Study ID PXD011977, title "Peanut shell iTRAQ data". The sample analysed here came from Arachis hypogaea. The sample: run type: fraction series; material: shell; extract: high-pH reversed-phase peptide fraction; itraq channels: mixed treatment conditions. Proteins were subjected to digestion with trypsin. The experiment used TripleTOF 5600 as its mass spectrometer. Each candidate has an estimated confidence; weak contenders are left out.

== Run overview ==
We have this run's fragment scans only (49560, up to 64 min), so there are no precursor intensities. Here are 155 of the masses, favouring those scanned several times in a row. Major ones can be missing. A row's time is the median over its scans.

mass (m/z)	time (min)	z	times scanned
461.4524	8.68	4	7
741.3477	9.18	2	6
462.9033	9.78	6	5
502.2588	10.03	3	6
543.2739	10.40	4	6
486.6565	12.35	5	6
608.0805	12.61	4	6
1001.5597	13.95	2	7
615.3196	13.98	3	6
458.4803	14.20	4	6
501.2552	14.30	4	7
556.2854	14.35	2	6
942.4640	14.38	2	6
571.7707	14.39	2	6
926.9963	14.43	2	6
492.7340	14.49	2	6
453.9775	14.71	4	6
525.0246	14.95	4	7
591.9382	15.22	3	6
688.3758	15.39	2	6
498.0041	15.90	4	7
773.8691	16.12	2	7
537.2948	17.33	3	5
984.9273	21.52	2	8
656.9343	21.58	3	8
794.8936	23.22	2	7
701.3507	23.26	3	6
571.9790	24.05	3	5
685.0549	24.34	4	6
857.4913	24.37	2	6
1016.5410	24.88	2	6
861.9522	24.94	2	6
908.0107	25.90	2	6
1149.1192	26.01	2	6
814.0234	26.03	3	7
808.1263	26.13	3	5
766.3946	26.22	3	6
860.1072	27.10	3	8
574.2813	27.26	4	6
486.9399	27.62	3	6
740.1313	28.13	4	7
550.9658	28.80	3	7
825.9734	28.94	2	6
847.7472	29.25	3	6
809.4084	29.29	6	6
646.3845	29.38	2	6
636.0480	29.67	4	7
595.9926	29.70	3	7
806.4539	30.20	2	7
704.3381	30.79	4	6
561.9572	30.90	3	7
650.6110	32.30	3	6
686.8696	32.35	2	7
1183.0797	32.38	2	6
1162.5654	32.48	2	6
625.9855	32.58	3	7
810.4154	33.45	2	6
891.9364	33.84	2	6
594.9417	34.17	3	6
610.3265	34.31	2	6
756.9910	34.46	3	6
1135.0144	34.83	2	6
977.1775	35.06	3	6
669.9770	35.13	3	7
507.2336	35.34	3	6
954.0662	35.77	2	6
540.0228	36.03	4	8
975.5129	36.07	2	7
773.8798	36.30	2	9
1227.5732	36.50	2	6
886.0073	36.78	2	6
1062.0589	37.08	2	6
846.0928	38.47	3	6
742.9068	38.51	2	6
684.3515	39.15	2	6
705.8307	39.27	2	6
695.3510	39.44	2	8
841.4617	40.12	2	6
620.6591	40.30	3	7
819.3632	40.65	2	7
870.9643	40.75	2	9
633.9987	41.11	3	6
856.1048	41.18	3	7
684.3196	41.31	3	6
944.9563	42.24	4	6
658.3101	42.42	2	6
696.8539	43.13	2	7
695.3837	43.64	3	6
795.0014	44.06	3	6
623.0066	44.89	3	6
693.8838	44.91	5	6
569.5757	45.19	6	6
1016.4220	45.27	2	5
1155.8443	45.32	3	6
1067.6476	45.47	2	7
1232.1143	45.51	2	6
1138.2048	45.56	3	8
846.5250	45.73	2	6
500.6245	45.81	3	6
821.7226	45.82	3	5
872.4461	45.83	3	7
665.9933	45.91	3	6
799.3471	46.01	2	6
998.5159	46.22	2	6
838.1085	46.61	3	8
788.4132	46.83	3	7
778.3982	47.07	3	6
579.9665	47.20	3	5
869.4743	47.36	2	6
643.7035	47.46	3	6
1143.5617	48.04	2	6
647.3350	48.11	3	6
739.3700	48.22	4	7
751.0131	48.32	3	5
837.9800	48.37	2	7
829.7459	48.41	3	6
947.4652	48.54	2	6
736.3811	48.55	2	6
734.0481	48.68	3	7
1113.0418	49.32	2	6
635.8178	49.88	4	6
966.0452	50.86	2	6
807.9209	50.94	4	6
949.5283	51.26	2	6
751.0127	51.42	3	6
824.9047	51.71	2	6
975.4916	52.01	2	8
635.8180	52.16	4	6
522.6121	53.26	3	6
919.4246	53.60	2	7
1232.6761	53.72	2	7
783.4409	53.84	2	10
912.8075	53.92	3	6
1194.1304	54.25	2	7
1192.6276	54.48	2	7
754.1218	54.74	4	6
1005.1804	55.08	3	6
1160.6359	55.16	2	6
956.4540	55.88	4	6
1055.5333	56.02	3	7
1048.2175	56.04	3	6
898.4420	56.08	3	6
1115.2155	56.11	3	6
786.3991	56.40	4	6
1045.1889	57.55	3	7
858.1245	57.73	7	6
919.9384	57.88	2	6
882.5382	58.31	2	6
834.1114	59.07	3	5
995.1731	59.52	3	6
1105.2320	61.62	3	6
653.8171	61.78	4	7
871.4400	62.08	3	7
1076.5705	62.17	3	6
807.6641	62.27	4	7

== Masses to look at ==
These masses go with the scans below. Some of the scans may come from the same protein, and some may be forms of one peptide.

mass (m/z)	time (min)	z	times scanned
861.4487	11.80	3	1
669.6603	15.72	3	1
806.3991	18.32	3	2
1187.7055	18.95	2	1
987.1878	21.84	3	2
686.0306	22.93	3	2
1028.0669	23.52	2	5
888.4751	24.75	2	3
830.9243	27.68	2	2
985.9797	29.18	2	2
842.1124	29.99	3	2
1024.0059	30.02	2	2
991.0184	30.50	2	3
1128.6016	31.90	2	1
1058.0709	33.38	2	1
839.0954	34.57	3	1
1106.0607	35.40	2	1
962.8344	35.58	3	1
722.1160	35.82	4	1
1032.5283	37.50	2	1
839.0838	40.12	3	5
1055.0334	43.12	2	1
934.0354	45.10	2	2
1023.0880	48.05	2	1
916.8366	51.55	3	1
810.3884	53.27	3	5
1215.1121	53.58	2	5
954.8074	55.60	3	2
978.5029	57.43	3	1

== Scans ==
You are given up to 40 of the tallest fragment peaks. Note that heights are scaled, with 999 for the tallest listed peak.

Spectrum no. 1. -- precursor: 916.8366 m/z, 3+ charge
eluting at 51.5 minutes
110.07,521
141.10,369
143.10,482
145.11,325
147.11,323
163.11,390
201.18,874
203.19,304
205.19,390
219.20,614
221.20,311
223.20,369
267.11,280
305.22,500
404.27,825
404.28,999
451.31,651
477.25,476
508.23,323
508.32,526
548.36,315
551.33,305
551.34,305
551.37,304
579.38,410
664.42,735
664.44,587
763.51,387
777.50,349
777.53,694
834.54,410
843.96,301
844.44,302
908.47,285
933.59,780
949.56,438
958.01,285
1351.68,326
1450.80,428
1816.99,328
Best match: [iTRAQ8plex]-VFLIGDSSGGNVVHEVAALAGK[iTRAQ8plex]
Estimated probability: 0.99
Source protein: HSR203J protein (hsr203J, D5LG62)
Explained peaks: {"y1": 451.31, "y2": 508.32, "y3": 579.38, "y5": 763.51, "y7": 933.59, "b1": 404.28, "b2": 551.34, "b3": 664.44, "b4": 777.53, "b5": 834.54, "b6": 949.56, "b11": 1351.68, "b12": 1450.80, "b14^2+": 843.96, "b15^2+": 908.47, "b16^2+": 958.01, "internal HE": 267.11, "immonium H": 110.07}

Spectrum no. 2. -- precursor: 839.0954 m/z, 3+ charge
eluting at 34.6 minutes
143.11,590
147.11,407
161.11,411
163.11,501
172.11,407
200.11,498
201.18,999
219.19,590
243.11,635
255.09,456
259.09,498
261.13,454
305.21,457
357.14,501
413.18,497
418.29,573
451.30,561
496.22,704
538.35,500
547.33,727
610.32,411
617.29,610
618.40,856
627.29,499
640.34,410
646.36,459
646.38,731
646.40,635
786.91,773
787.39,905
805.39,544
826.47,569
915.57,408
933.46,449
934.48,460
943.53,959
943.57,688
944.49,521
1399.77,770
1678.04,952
Best match: [iTRAQ8plex]-NAGVPTVPGSDGLLQSTEEAIR
Estimated probability: 0.60
Not ruled out: anything else (0.40)
Source protein: biotin carboxylase (Ahy_A03g013369, A0A445DVB4), if the peptide is right
Explained peaks: {"y7": 805.39, "y8": 933.46, "y15^2+": 786.91, "b3": 547.33, "b4": 646.38, "b7": 943.57, "y7-H2O": 787.39, "b6-H2O": 826.47, "a4": 618.40, "a7": 915.57, "internal PGSD": 357.14}

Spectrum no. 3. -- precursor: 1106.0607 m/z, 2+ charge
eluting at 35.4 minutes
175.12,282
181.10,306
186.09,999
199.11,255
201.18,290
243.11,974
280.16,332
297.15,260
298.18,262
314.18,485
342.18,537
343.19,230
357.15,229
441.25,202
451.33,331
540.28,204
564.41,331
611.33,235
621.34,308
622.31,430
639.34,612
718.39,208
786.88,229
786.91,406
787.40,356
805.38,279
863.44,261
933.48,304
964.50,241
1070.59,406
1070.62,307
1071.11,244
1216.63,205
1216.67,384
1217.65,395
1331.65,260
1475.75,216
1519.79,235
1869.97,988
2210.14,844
Best match: NAGVPTVPGSDGLLQSTEEAIR
Estimated probability: 0.99
Source protein: biotin carboxylase (Ahy_A03g013369, A0A445DVB4)
Explained peaks: {"y1": 175.12, "y6": 718.39, "y7": 805.38, "y8": 933.48, "y11": 1216.67, "y12": 1331.65, "y14": 1475.75, "y15^2+": 786.91, "y18": 1869.97, "b2": 186.09, "b3": 243.11, "b4": 342.18, "b6": 540.28, "b7": 639.34, "y7-H2O": 787.40, "b7-H2O": 621.34, "b7-NH3": 622.31, "b10-NH3": 863.44, "a4": 314.18, "internal PT-H2O": 181.10, "internal PT": 199.11, "internal VPT-H2O": 280.16, "internal VPT": 298.18, "internal PGSD": 357.15, "b4 M+1": 343.19}

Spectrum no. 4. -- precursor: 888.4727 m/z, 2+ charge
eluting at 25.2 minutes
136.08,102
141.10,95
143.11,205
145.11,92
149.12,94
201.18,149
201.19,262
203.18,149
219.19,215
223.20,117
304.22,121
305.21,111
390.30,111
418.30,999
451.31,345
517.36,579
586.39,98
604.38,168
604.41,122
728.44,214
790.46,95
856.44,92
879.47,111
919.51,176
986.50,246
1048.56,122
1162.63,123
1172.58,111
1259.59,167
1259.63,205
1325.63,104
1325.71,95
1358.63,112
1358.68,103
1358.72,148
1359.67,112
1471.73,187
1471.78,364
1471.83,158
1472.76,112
Best match: [iTRAQ8plex]-LVSWEEGGYK[iTRAQ8plex]
Estimated probability: 0.99
Source protein: AMP-dependent synthetase/ligase domain-containing protein (Ahy_A09g045562, A0A445BMM9)
Explained peaks: {"y1": 451.31, "y4": 728.44, "y6": 986.50, "y7": 1172.58, "y8": 1259.63, "y9": 1358.68, "b1": 418.30, "b2": 517.36, "b3": 604.41, "b4": 790.46, "b5": 919.51, "b6": 1048.56, "b8": 1162.63, "b9": 1325.63, "b3-H2O": 586.39, "a1": 390.30, "parent-H2O^2+": 879.47, "immonium Y": 136.08, "intact tag": 305.21}

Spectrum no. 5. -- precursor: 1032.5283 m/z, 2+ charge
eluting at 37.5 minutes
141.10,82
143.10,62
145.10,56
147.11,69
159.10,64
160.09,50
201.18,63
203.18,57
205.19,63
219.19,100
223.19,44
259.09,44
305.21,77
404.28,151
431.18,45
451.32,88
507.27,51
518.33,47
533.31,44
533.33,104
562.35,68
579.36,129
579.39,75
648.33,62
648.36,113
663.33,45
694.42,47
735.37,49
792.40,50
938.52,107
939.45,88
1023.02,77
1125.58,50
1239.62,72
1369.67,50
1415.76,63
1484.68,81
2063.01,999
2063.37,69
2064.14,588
Best match: [iTRAQ8plex]-VEDSGFWLMDQK[iTRAQ8plex] via the M+1 peak
Estimated probability: 0.99
Source protein: Uncharacterized protein (Ahy_B03g066699, A0A445A4Y2)
Explained peaks: {"y1": 451.32, "y2": 579.39, "y3": 694.42, "y5": 938.52, "y9": 1415.76, "b1": 404.28, "b2": 533.33, "b3": 648.36, "b4": 735.37, "b5": 792.40, "b6": 939.45, "b7": 1125.58, "b9": 1369.67, "b10": 1484.68, "y2-NH3": 562.35, "parent-H2O^2+": 1023.02, "intact tag": 305.21}

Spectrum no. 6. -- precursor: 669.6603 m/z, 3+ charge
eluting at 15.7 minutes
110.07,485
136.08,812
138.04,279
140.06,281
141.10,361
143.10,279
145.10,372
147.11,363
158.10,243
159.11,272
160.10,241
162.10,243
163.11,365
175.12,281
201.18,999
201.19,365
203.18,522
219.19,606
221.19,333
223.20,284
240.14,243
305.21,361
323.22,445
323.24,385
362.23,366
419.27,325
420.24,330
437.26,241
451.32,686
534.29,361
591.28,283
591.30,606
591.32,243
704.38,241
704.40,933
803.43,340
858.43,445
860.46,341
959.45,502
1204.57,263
Best match: [iTRAQ8plex]-NN[Deamidated]GIVGSTTGSNYYVR
Estimated probability: 0.85
Not ruled out: [iTRAQ8plex]-N[Deamidated]NGIVGSTTGSNYYVR (0.15)
Positional isomers that this scan does not fully resolve.
Source protein: 26S proteasome regulatory subunit 6B homolog (Ahy_A01g003134, A0A445ESM3)
Explained peaks for the leading candidate: {"y1": 175.12, "y3": 437.26, "y7": 858.43, "y8": 959.45, "y11": 1204.57, "b1": 419.27, "b2": 534.29, "b3": 591.30, "b4": 704.40, "b5": 803.43, "b6": 860.46, "y1-NH3": 158.10, "y3-NH3": 420.24, "immonium Y": 136.08, "intact tag": 305.21}

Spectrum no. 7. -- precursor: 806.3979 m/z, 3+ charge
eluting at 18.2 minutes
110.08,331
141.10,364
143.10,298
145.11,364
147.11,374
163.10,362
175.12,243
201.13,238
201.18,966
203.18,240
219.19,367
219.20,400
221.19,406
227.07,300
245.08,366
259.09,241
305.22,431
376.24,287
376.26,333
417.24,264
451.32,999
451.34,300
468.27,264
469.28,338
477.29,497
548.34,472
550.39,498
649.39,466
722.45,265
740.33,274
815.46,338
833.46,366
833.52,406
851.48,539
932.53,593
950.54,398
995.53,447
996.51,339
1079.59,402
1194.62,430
Best match: [iTRAQ8plex]-ATATTTVEDEVGESGDVK[iTRAQ8plex]
Estimated probability: 0.99
Source protein: Uncharacterized protein (Ahy_B03g066699, A0A445A4Y2)
Explained peaks: {"y1": 451.32, "y2": 550.39, "y4": 722.45, "y7": 995.53, "b1": 376.24, "b2": 477.29, "b3": 548.34, "b4": 649.39, "b6": 851.48, "b7": 950.54, "b8": 1079.59, "b9": 1194.62, "b6-H2O": 833.46, "b7-H2O": 932.53, "internal ED-H2O": 227.07, "internal ED": 245.08, "intact tag": 305.22}

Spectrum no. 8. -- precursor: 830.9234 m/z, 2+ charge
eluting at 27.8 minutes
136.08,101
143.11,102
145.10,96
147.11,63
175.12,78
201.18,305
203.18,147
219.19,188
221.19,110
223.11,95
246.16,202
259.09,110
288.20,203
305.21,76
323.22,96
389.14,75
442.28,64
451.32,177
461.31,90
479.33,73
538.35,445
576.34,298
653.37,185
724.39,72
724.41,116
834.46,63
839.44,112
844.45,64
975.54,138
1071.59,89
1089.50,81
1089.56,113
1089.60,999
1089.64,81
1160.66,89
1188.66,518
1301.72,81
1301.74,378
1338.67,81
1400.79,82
Best match: [iTRAQ8plex]-TFTTAETMLNAR via the M+1 peak
Estimated probability: 0.55
Not ruled out: anything else (0.45)
Source protein: Glucose-6-phosphate isomerase (Ahy_B10g105390, A0A444X813), if the peptide is right
Explained peaks: {"y1": 175.12, "y2": 246.16, "y10-H2O": 1089.56, "intact tag": 305.21}

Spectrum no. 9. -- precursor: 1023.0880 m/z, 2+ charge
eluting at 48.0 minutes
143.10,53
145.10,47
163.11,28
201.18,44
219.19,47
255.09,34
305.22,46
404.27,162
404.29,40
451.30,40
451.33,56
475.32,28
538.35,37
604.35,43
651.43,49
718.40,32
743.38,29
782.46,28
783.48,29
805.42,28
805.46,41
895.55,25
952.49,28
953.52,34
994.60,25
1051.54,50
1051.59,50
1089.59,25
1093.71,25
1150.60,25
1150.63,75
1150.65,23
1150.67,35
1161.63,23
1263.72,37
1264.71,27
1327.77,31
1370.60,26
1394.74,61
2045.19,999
Best match: [iTRAQ8plex]-VAENSFVVIMLSK[iTRAQ8plex]
Estimated probability: 0.99
Source protein: DNA repair protein RAD23 (Ahy_A04g017094, A0A445D9W3)
Explained peaks: {"y1": 451.33, "y2": 538.35, "y3": 651.43, "y4": 782.46, "y5": 895.55, "y6": 994.60, "y7": 1093.71, "y9": 1327.77, "b1": 404.27, "b2": 475.32, "b3": 604.35, "b4": 718.40, "b5": 805.42, "b6": 952.49, "b7": 1051.59, "b8": 1150.65, "b9": 1263.72, "b10": 1394.74, "parent": 2045.19, "intact tag": 305.22}

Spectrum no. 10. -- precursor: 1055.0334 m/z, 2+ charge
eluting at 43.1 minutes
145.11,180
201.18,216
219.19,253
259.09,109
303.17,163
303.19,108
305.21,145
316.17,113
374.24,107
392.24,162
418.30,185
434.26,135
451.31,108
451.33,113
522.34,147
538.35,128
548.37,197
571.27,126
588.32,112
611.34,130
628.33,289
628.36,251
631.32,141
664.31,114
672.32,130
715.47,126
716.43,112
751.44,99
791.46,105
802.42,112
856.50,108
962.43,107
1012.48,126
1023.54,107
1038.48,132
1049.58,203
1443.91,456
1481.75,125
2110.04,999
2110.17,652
Best match: [iTRAQ8plex]-EIGNAFSELTDPIDQR
Estimated probability: 0.45
Not ruled out: [iTRAQ8plex]-ELGNAFSELTDPIDQR (0.45)
The I/L forms fit the peaks equally well.
Source protein: Lysine--tRNA ligase (Ahy_B09g095340, A0A444XEC1)
Explained peaks for the leading candidate: {"b1": 434.26, "b7": 1023.54, "b11": 1481.75, "intact tag": 305.21}

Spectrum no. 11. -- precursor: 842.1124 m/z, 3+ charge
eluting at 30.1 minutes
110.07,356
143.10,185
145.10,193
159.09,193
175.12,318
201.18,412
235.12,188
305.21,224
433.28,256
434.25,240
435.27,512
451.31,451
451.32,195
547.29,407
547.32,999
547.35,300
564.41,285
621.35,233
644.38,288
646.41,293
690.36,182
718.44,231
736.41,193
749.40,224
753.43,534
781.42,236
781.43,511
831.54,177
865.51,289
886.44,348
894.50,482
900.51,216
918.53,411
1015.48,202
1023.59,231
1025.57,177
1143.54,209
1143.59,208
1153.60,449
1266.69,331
Best match: [iTRAQ8plex]-QNPHLMQLIQEHQADFLR via the M+2 peak
Estimated probability: 0.98
Source protein: DNA repair protein RAD23 (Ahy_A04g017094, A0A445D9W3)
Explained peaks: {"y1": 175.12, "y3": 435.27, "y5": 621.35, "y6": 749.40, "y7": 886.44, "y8": 1015.48, "y9": 1143.54, "b1": 433.28, "b2": 547.32, "b3": 644.38, "b4": 781.43, "b5": 894.50, "b6": 1025.57, "b7": 1153.60, "b8": 1266.69, "a4": 753.43, "internal PH": 235.12, "immonium H": 110.07, "intact tag": 305.21}

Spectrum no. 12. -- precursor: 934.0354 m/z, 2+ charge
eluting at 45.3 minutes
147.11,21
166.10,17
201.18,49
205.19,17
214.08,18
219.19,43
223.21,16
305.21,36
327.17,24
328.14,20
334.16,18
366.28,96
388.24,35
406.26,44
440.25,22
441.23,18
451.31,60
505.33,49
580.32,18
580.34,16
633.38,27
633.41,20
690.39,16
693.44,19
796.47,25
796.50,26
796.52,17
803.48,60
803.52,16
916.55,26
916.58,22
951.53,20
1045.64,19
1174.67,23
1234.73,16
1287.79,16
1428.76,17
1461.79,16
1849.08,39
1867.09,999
Best match: [iTRAQ8plex]-TVQGLIEELEK[iTRAQ8plex]
Estimated probability: 0.99
Source protein: RuBisCO large subunit-binding protein subunit alpha (Ahy_A03g016918, A0A445E4X3)
Explained peaks: {"y1": 451.31, "y2": 580.34, "y3": 693.44, "y5": 951.53, "y8": 1234.73, "y10": 1461.79, "b1": 406.26, "b2": 505.33, "b3": 633.38, "b4": 690.39, "b5": 803.48, "b6": 916.58, "b7": 1045.64, "b8": 1174.67, "b9": 1287.79, "parent": 1867.09, "intact tag": 305.21}

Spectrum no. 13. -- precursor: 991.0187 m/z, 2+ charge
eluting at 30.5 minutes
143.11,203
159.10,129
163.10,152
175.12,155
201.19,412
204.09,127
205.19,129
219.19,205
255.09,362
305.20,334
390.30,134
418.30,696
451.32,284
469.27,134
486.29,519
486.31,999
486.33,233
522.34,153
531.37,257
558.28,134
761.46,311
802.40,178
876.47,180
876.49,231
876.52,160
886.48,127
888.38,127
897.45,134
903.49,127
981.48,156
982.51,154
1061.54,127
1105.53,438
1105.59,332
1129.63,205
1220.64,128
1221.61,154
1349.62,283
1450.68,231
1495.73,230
Best match: [iTRAQ8plex]-ILTEN[Deamidated]GFVSNDPTLR
Estimated probability: 0.99
Source protein: polyribonucleotide nucleotidyltransferase (Ahy_A06g029041, A0A445CS80)
Explained peaks: {"y1": 175.12, "y4": 486.31, "y7": 802.40, "y10": 1105.59, "y11": 1220.64, "y12": 1349.62, "y13": 1450.68, "b1": 418.30, "b2": 531.37, "b4": 761.46, "b5": 876.49, "b11": 1495.73, "y4-NH3": 469.27, "a1": 390.30, "parent-NH3^2+": 982.51}

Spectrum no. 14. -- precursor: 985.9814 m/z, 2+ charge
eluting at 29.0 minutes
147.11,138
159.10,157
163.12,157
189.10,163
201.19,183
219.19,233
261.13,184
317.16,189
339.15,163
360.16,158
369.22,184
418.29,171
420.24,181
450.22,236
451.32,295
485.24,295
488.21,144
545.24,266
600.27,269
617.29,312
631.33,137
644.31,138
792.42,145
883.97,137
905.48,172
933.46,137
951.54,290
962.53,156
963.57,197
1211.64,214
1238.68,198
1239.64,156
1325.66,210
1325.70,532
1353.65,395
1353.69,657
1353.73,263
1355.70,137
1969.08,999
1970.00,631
Best match: unidentified

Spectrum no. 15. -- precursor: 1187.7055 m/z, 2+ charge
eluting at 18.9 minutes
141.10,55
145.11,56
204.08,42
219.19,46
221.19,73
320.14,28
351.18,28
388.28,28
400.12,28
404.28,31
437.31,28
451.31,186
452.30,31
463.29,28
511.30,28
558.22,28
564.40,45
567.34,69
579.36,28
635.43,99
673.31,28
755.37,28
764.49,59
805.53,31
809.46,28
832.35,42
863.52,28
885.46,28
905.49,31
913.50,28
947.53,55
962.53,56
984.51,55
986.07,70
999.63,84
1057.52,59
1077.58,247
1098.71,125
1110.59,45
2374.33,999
Best match: [iTRAQ8plex]-VYK[iTRAQ8plex]VPSNDVEALK[iTRAQ8plex]
Estimated probability: 0.99
Source protein: Guanosine nucleotide diphosphate dissociation inhibitor (Ahy_A03g010704, A0A445DN92)
Explained peaks: {"y1": 451.31, "y2": 564.40, "y3": 635.43, "y4": 764.49, "y12^2+": 986.07, "b1": 404.28, "b2": 567.34, "b3": 999.63, "b4": 1098.71, "b12^2+": 962.53}

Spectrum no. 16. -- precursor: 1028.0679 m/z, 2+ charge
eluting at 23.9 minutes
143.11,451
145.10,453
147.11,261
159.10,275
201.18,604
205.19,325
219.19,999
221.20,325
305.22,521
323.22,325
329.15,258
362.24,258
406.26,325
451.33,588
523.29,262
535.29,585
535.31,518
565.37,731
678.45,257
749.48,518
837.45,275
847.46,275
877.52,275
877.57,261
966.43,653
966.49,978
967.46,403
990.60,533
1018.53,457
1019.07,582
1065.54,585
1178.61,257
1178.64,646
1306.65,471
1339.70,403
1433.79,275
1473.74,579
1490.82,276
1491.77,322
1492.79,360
Best match: [iTRAQ8plex]-TESTNEVLQAINK[iTRAQ8plex]
Estimated probability: 0.99
Source protein: AMP-dependent synthetase/ligase domain-containing protein (Ahy_A09g045562, A0A445BMM9)
Explained peaks: {"y1": 451.33, "y2": 565.37, "y3": 678.45, "y4": 749.48, "y5": 877.52, "y6": 990.60, "y10": 1433.79, "b1": 406.26, "b2": 535.31, "b5": 837.45, "b6": 966.49, "b7": 1065.54, "b8": 1178.61, "b9": 1306.65, "b11": 1490.82, "b11-NH3": 1473.74, "parent-H2O^2+": 1019.07, "intact tag": 305.22}

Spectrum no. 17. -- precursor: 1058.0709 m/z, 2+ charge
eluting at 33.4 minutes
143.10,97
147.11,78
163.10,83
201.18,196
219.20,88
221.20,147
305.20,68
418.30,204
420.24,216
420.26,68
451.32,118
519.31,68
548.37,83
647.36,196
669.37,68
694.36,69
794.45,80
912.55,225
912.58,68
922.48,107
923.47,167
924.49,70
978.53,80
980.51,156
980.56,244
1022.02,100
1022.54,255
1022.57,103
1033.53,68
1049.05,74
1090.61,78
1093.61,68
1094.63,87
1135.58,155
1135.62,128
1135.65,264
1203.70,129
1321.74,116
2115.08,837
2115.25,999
Best match: [iTRAQ8plex]-DVQFEVIPVDMSK[iTRAQ8plex]
Estimated probability: 0.99
Source protein: glutathione transferase (GST, C7F8A3)
Explained peaks: {"y1": 451.32, "y3": 669.37, "y6": 980.56, "y7": 1093.61, "y9": 1321.74, "b1": 420.24, "b2": 519.31, "b3": 647.36, "b4": 794.45, "b5": 923.47, "b6": 1022.54, "b7": 1135.62, "parent-H2O^2+": 1049.05, "y7 M+1": 1094.63}

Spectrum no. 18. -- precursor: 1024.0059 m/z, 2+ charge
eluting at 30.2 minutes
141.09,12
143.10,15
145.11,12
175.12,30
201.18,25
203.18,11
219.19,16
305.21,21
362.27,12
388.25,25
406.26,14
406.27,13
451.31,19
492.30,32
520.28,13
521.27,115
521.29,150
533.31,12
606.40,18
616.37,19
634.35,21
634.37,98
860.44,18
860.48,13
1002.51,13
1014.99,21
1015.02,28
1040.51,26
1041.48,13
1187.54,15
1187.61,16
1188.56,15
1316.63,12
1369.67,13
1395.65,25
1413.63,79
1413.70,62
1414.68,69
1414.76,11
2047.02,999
Best match: [iTRAQ8plex]-TDLPEFGSSTSEFAVR
Estimated probability: 0.99
Source protein: PX domain-containing protein (Ahy_B07g088085, A0A444YDM6)
Explained peaks: {"y1": 175.12, "y4": 492.30, "y10": 1040.51, "y11": 1187.54, "y12": 1316.63, "y13": 1413.63, "b1": 406.26, "b2": 521.29, "b3": 634.37, "b5": 860.48, "y13-H2O": 1395.65, "b3-H2O": 616.37, "a3": 606.40, "parent-H2O^2+": 1015.02, "parent": 2047.02, "y11 M+1": 1188.56}

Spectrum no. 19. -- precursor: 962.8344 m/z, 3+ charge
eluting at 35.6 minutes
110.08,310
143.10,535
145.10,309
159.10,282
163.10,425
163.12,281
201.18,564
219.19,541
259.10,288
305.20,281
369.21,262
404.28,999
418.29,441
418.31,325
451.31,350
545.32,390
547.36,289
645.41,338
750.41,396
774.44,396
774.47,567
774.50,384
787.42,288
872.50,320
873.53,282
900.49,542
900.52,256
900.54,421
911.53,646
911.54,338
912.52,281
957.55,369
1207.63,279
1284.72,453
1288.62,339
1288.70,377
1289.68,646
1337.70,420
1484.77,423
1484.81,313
Best match: [iTRAQ8plex]-IQVEHPVTEM[Oxidation]ISSVDLIEEQIR via the M+1 peak
Estimated probability: 0.90
Source protein: biotin carboxylase (Ahy_A03g013369, A0A445DVB4)
Explained peaks: {"y4": 545.32, "y6": 787.42, "y7": 900.52, "y11": 1288.70, "b1": 418.29, "b3": 645.41, "b4": 774.47, "b5": 911.53, "b9": 1337.70, "b10": 1484.77, "y13-CH4SO": 1484.81, "b5 M+1": 912.52}

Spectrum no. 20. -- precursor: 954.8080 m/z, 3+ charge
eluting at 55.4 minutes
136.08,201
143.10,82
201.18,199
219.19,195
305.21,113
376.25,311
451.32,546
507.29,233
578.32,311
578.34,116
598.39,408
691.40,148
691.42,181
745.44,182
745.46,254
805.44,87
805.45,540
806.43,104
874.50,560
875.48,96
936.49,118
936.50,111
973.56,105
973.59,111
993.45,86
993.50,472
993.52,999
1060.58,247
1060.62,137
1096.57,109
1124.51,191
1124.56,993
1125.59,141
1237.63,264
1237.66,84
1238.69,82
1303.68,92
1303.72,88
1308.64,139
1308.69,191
Best match: [iTRAQ8plex]-AMALNMGMLASYDQSVEFFK[iTRAQ8plex] via the M+1 peak
Estimated probability: 0.90
Source protein: Mitochondrial dicarboxylate/tricarboxylate transporter DTC (Ahy_B10g106520, A0A444XBQ4)
Explained peaks: {"y1": 451.32, "y2": 598.39, "y3": 745.46, "y4": 874.50, "y5": 973.56, "y6": 1060.58, "y8": 1303.68, "b1": 376.25, "b2": 507.29, "b3": 578.32, "b4": 691.42, "b5": 805.45, "b6": 936.49, "b7": 993.52, "b8": 1124.56, "b9": 1237.63, "b10": 1308.69, "a8": 1096.57, "immonium Y": 136.08, "intact tag": 305.21}

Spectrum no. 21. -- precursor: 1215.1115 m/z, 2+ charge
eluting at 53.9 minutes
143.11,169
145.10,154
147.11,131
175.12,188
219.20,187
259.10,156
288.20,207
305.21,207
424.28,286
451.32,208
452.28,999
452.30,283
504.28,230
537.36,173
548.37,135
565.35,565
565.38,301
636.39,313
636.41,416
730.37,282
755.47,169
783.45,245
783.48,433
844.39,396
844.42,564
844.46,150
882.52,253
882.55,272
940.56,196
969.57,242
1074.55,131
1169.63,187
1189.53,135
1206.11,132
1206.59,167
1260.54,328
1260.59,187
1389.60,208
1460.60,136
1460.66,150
Best match: [iTRAQ8plex]-FIAFVSAEAETDNPESELR
Estimated probability: 0.99
Source protein: Guanosine nucleotide diphosphate dissociation inhibitor (Ahy_A03g010704, A0A445DN92)
Explained peaks: {"y1": 175.12, "y2": 288.20, "y4": 504.28, "y6": 730.37, "y7": 844.42, "y10": 1189.53, "y11": 1260.59, "y12": 1389.60, "y13": 1460.66, "b1": 452.28, "b2": 565.35, "b3": 636.41, "b4": 783.48, "b5": 882.55, "b6": 969.57, "b8": 1169.63, "a1": 424.28, "a2": 537.36, "a4": 755.47, "parent-H2O^2+": 1206.11, "parent-NH3^2+": 1206.59, "intact tag": 305.21}

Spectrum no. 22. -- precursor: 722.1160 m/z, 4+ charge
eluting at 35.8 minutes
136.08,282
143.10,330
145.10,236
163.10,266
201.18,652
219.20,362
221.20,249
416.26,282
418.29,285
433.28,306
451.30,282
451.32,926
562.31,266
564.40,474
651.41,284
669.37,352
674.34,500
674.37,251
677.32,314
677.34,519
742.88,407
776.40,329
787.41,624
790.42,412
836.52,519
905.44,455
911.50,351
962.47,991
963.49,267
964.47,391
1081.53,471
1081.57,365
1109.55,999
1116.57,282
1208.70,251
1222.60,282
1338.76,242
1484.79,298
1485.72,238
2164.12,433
Best match: [iTRAQ8plex]-IQVEHPVTEM[Oxidation]ISSVDLIEEQIR
Estimated probability: 0.90
Source protein: biotin carboxylase (Ahy_A03g013369, A0A445DVB4)
Explained peaks: {"y3": 416.26, "y5": 674.34, "y6": 787.41, "b1": 418.29, "b5": 911.50, "b8": 1208.70, "b9^2+": 669.37, "b10": 1484.79, "b10^2+": 742.88, "b11-H2O^2+": 790.42}

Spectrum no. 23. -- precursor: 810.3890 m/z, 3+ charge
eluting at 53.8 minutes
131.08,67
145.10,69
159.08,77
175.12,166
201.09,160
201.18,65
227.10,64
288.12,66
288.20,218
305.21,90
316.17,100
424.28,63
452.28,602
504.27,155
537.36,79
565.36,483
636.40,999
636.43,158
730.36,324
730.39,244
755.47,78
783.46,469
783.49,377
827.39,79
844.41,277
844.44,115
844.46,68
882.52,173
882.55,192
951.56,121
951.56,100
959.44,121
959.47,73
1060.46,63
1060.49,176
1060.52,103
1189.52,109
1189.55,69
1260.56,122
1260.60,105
The same neutral mass as scan 21, in a different charge state and at about the same time. Recurring here: that scan's b3, b5, y1, y2, y4, y6, y7 and y10.
Best match: [iTRAQ8plex]-FIAFVSAEAETDNPESELR
Estimated probability: 0.99
Source protein: Guanosine nucleotide diphosphate dissociation inhibitor (Ahy_A03g010704, A0A445DN92)
Explained peaks: {"y1": 175.12, "y2": 288.20, "y4": 504.27, "y6": 730.36, "y7": 844.41, "y8": 959.44, "y9": 1060.49, "y10": 1189.52, "y11": 1260.56, "b1": 452.28, "b2": 565.36, "b3": 636.40, "b4": 783.46, "b5": 882.55, "y7-NH3": 827.39, "b6-H2O": 951.56, "a1": 424.28, "a2": 537.36, "a4": 755.47, "internal SA-CO": 131.08, "internal SA": 159.08, "internal AE": 201.09, "internal PE": 227.10, "internal SAE": 288.12, "intact tag": 305.21}

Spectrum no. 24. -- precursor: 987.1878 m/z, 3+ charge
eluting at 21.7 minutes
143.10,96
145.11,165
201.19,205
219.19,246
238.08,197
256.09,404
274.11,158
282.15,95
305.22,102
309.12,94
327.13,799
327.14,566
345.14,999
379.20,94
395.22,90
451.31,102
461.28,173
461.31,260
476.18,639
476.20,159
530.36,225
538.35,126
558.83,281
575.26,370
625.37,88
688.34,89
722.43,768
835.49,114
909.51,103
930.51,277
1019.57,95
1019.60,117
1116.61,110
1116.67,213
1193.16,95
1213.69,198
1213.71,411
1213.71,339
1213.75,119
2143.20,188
Best match: [Acetyl]-GSSAMVLEPK[iTRAQ8plex]PSSEPPPSLPSSK[iTRAQ8plex]
Estimated probability: 0.99
Source protein: 26S proteasome regulatory subunit 6B homolog (Ahy_A01g003134, A0A445ESM3)
Explained peaks: {"y1": 451.31, "y2": 538.35, "y3": 625.37, "y4": 722.43, "y5": 835.49, "y7": 1019.60, "y8": 1116.67, "y8^2+": 558.83, "y9": 1213.71, "y15": 2143.20, "y17^2+": 1193.16, "b3": 274.11, "b4": 345.14, "b5": 476.18, "b6": 575.26, "b7": 688.34, "b3-H2O": 256.09, "b4-H2O": 327.13, "internal PPS": 282.15, "internal PPPS": 379.20, "internal PPSL": 395.22, "internal PK[iTRAQ8plex]": 530.36, "internal PK[iTRAQ8plex]PSSE": 930.51, "intact tag": 305.22}

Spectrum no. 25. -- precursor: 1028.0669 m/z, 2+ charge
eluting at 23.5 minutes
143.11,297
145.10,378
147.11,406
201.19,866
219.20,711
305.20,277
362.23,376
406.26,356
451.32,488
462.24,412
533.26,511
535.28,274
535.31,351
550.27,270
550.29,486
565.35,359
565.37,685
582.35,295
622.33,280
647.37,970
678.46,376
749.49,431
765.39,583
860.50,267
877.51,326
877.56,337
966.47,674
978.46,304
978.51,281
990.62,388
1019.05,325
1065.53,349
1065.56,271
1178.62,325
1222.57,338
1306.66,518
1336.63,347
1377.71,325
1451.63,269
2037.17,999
The same precursor as scan 16 and at about the same time. Recurring here: scan 16's b7, b8, b9, y1, y2, y3, y4 and y6.
Best match: [iTRAQ8plex]-TESTNEVLQAINK[iTRAQ8plex]
Estimated probability: 0.99
Source protein: AMP-dependent synthetase/ligase domain-containing protein (Ahy_A09g045562, A0A445BMM9)
Explained peaks: {"y1": 451.32, "y2": 565.37, "y3": 678.46, "y4": 749.49, "y5": 877.56, "y6": 990.62, "b1": 406.26, "b2": 535.31, "b3": 622.33, "b6": 966.47, "b7": 1065.53, "b8": 1178.62, "b9": 1306.66, "b10": 1377.71, "y5-NH3": 860.50, "parent-H2O^2+": 1019.05}

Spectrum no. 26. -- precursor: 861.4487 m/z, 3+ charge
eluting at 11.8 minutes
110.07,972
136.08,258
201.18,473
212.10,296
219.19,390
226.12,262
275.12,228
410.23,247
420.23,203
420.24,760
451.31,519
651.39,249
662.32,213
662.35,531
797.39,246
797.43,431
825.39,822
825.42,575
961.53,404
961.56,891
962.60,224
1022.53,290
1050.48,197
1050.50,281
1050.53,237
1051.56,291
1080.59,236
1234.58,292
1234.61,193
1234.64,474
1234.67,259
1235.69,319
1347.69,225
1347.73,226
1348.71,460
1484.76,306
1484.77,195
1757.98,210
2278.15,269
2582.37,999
Best match: [iTRAQ8plex]-DQNYPGAIAIHHPNVAEK[iTRAQ8plex]
Estimated probability: 0.99
Source protein: Protease 1 (P15636, Achromobacter lyticus), a common contaminant
Explained peaks: {"y1": 451.31, "y3": 651.39, "y6": 961.56, "y8": 1235.69, "y9": 1348.71, "y14": 1757.98, "b1": 420.24, "b3": 662.35, "b4": 825.39, "b7": 1050.53, "b9": 1234.64, "b10": 1347.73, "b11": 1484.77, "y7-H2O": 1080.59, "a7": 1022.53, "parent": 2582.37, "internal PN": 212.10, "internal PGA": 226.12, "internal HH": 275.12, "immonium H": 110.07, "immonium Y": 136.08}

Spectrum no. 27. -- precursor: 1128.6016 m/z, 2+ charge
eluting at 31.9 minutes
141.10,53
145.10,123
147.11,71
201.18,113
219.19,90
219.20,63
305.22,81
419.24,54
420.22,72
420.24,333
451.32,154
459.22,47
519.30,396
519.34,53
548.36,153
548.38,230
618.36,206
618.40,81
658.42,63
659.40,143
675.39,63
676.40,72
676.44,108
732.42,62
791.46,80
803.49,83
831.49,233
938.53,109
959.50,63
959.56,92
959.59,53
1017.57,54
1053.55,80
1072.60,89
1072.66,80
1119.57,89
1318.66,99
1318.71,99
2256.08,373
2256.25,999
Best match: [iTRAQ8plex]-DVVGGVQIMDFDQPK[iTRAQ8plex]
Estimated probability: 0.99
Source protein: Uncharacterized protein (Ahy_B03g066699, A0A445A4Y2)
Explained peaks: {"y1": 451.32, "y2": 548.38, "y3": 676.44, "y4": 791.46, "y5": 938.53, "y6": 1053.55, "b1": 420.24, "b2": 519.30, "b3": 618.36, "b4": 675.39, "b5": 732.42, "b6": 831.49, "b7": 959.56, "b8": 1072.60, "b10": 1318.71, "y3-H2O": 658.42, "y3-NH3": 659.40, "a6": 803.49, "parent-H2O^2+": 1119.57}

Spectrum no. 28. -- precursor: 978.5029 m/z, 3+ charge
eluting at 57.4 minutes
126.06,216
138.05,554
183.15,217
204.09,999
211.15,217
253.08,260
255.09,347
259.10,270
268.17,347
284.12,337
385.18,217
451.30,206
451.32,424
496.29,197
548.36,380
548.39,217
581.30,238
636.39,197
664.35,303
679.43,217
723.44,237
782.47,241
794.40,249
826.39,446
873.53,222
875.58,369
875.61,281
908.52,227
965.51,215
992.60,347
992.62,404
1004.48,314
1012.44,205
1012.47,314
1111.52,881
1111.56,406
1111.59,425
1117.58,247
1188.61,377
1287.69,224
Best match: [iTRAQ8plex]-ENYDWVPLGVEFGMPLFSPK[iTRAQ8plex]
Estimated probability: 0.90
Source protein: Protein FAM91A1 (Ahy_A04g021560, A0A445DKT4)
Explained peaks: {"y1": 451.32, "y2": 548.36, "y4": 782.47, "y6": 992.60, "y9^2+": 664.35, "b4": 826.39, "b5": 1012.47, "b6": 1111.56, "internal PLG": 268.17, "internal WVPL": 496.29}

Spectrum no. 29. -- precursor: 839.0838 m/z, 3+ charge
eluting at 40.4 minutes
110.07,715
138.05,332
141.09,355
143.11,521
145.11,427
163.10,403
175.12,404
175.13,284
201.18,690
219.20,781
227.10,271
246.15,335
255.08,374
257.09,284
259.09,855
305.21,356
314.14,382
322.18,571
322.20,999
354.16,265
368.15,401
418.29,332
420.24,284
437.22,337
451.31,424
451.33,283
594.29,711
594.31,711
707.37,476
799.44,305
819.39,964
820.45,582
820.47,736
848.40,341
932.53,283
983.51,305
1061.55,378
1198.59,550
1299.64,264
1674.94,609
Best match: [iTRAQ8plex]-SSDILPEGLTHELPVADDFR
Estimated probability: 0.99
Source protein: Ubiquitin-like modifier-activating enzyme 5 (Ahy_A09g046722, A0A445BQT6)
Explained peaks: {"y1": 175.12, "y2": 322.20, "y3": 437.22, "y7": 819.39, "y9": 1061.55, "y10": 1198.59, "y11": 1299.64, "y15^2+": 848.40, "b3": 594.31, "b4": 707.37, "b5": 820.47, "internal THE": 368.15, "immonium H": 110.07, "intact tag": 305.21}

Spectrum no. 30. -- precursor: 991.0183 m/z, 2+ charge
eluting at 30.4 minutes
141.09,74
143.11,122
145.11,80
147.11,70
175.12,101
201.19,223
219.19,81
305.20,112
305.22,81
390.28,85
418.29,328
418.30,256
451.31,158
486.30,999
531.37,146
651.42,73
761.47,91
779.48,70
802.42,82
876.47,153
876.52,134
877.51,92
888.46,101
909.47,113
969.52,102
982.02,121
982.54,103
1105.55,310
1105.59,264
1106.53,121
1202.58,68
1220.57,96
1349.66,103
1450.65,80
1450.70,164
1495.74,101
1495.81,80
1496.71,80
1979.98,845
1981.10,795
Same precursor as scan 13 and at about the same time. Shared peaks include scan 13's b1, b2, b4, b11, y1, y4, y7 and y13.
Best match: [iTRAQ8plex]-ILTEN[Deamidated]GFVSNDPTLR
Estimated probability: 0.99
Source protein: polyribonucleotide nucleotidyltransferase (Ahy_A06g029041, A0A445CS80)
Explained peaks: {"y1": 175.12, "y4": 486.30, "y7": 802.42, "y10": 1105.55, "y11": 1220.57, "y12": 1349.66, "y13": 1450.70, "b1": 418.30, "b2": 531.37, "b4": 761.47, "b5": 876.52, "b11": 1495.74, "y11-H2O": 1202.58, "parent-H2O^2+": 982.02, "parent-NH3^2+": 982.54, "intact tag": 305.22}

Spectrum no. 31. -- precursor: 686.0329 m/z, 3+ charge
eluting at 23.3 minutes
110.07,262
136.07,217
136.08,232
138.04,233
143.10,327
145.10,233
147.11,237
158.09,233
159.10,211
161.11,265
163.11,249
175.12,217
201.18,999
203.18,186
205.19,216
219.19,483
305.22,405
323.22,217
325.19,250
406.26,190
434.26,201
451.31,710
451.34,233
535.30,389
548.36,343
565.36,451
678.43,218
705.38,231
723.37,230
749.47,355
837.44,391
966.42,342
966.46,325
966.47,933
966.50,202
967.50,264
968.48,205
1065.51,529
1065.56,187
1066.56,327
Best match: [iTRAQ8plex]-TESTNEVLQAINK[iTRAQ8plex] via the M+1 peak
Estimated probability: 0.75
Not ruled out: [iTRAQ8plex]-TESTNEVLQ[Deamidated]AINK[iTRAQ8plex] (0.15)
A deamidated peptide is hard to tell from a heavier isotope of the unmodified one.
Source protein: AMP-dependent synthetase/ligase domain-containing protein (Ahy_A09g045562, A0A445BMM9)
Explained peaks for the leading candidate: {"y1": 451.31, "y2": 565.36, "y3": 678.43, "y4": 749.47, "b1": 406.26, "b2": 535.30, "b4": 723.37, "b5": 837.44, "b6": 966.47, "b7": 1065.56, "y2-NH3": 548.36, "b4-H2O": 705.38, "intact tag": 305.22, "b7 M+1": 1066.56}

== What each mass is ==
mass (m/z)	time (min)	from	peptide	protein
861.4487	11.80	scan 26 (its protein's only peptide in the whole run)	[iTRAQ8plex]-DQNYPGAIAIHHPNVAEK[iTRAQ8plex]	Protease 1 (P15636) of Achromobacter lyticus, a contaminant (rests on one peptide)
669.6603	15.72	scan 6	[iTRAQ8plex]-NN[Deamidated]GIVGSTTGSNYYVR (site uncertain)	26S proteasome regulatory subunit 6B homolog (A0A445ESM3)
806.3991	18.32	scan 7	[iTRAQ8plex]-ATATTTVEDEVGESGDVK[iTRAQ8plex]	Uncharacterized protein (A0A445A4Y2)
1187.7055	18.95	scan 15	[iTRAQ8plex]-VYK[iTRAQ8plex]VPSNDVEALK[iTRAQ8plex]	Guanosine nucleotide diphosphate dissociation inhibitor (A0A445DN92)
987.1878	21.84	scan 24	[Acetyl]-GSSAMVLEPK[iTRAQ8plex]PSSEPPPSLPSSK[iTRAQ8plex]	26S proteasome regulatory subunit 6B homolog (A0A445ESM3)
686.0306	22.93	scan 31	[iTRAQ8plex]-TESTNEVLQAINK[iTRAQ8plex] via the M+1 peak (uncertain)	AMP-dependent synthetase/ligase domain-containing protein (A0A445BMM9)
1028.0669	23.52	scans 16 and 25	[iTRAQ8plex]-TESTNEVLQAINK[iTRAQ8plex]	AMP-dependent synthetase/ligase domain-containing protein (A0A445BMM9)
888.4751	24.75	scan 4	[iTRAQ8plex]-LVSWEEGGYK[iTRAQ8plex]	AMP-dependent synthetase/ligase domain-containing protein (A0A445BMM9)
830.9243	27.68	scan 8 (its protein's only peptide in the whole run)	[iTRAQ8plex]-TFTTAETMLNAR via the M+1 peak (uncertain)	Glucose-6-phosphate isomerase (A0A444X813), if the peptide is right (rests on one peptide)
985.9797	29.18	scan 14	not assigned	-
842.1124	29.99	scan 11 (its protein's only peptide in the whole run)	[iTRAQ8plex]-QNPHLMQLIQEHQADFLR via the M+2 peak	DNA repair protein RAD23 (A0A445D9W3) (rests on one peptide)
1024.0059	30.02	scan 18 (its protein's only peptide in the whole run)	[iTRAQ8plex]-TDLPEFGSSTSEFAVR	PX domain-containing protein (A0A444YDM6) (rests on one peptide)
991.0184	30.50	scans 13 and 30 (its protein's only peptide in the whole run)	[iTRAQ8plex]-ILTEN[Deamidated]GFVSNDPTLR	polyribonucleotide nucleotidyltransferase (A0A445CS80) (rests on one peptide)
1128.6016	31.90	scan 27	[iTRAQ8plex]-DVVGGVQIMDFDQPK[iTRAQ8plex]	Uncharacterized protein (A0A445A4Y2)
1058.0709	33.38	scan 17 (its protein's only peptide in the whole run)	[iTRAQ8plex]-DVQFEVIPVDMSK[iTRAQ8plex]	GST (rests on one peptide)
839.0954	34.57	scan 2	[iTRAQ8plex]-NAGVPTVPGSDGLLQSTEEAIR (uncertain)	biotin carboxylase (A0A445DVB4), if the peptide is right
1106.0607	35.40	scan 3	NAGVPTVPGSDGLLQSTEEAIR	biotin carboxylase (A0A445DVB4)
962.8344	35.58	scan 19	[iTRAQ8plex]-IQVEHPVTEM[Oxidation]ISSVDLIEEQIR via the M+1 peak	biotin carboxylase (A0A445DVB4)
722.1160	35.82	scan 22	[iTRAQ8plex]-IQVEHPVTEM[Oxidation]ISSVDLIEEQIR	biotin carboxylase (A0A445DVB4)
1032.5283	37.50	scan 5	[iTRAQ8plex]-VEDSGFWLMDQK[iTRAQ8plex] via the M+1 peak	Uncharacterized protein (A0A445A4Y2)
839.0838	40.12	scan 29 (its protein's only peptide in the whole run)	[iTRAQ8plex]-SSDILPEGLTHELPVADDFR	Ubiquitin-like modifier-activating enzyme 5 (A0A445BQT6) (rests on one peptide)
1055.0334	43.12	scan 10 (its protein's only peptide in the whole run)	[iTRAQ8plex]-EIGNAFSELTDPIDQR (I or L uncertain)	Lysine--tRNA ligase (A0A444XEC1) (rests on one peptide)
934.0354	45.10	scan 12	[iTRAQ8plex]-TVQGLIEELEK[iTRAQ8plex]	RuBisCO large subunit-binding protein subunit alpha (A0A445E4X3)
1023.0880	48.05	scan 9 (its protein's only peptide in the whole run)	[iTRAQ8plex]-VAENSFVVIMLSK[iTRAQ8plex]	DNA repair protein RAD23 (A0A445D9W3) (rests on one peptide)
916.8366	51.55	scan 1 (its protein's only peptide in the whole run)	[iTRAQ8plex]-VFLIGDSSGGNVVHEVAALAGK[iTRAQ8plex]	hsr203J (rests on one peptide)
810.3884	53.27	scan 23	[iTRAQ8plex]-FIAFVSAEAETDNPESELR	Guanosine nucleotide diphosphate dissociation inhibitor (A0A445DN92)
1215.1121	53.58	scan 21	[iTRAQ8plex]-FIAFVSAEAETDNPESELR	Guanosine nucleotide diphosphate dissociation inhibitor (A0A445DN92)
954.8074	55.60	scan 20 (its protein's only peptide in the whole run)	[iTRAQ8plex]-AMALNMGMLASYDQSVEFFK[iTRAQ8plex] via the M+1 peak	Mitochondrial dicarboxylate/tricarboxylate transporter DTC (A0A444XBQ4) (rests on one peptide)
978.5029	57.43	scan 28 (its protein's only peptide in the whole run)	[iTRAQ8plex]-ENYDWVPLGVEFGMPLFSPK[iTRAQ8plex]	Protein FAM91A1 (A0A445DKT4) (rests on one peptide)

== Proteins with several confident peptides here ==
- Scans 3, 19 and 22: 2 peptides of biotin carboxylase (Ahy_A03g013369, A0A445DVB4). These scans cover residues 292-313 and 460-481 of its 637 residues. Scan 2 may belong here too.
- Scans 4, 16, 25 and 31: 2 peptides of AMP-dependent synthetase/ligase domain-containing protein (Ahy_A09g045562, A0A445BMM9). These scans cover residues 513-522 and 658-670 of its 736 residues.
- Scans 5, 7 and 27: 3 peptides of Uncharacterized protein (Ahy_B03g066699, A0A445A4Y2). These scans cover residues 364-381 and 417-443 of its 812 residues.
- Scans 6 and 24: 2 peptides of 26S proteasome regulatory subunit 6B homolog (Ahy_A01g003134, A0A445ESM3). These scans cover residues 2-24 and 103-118 of its 422 residues.
- Scans 9 and 11: 2 peptides of DNA repair protein RAD23 (Ahy_A04g017094, A0A445D9W3). These scans cover residues 141-153 and 471-488 of its 561 residues.
- Scans 15, 21 and 23: 2 peptides of Guanosine nucleotide diphosphate dissociation inhibitor (Ahy_A03g010704, A0A445DN92). These scans cover residues 128-140 and 363-381 of its 463 residues.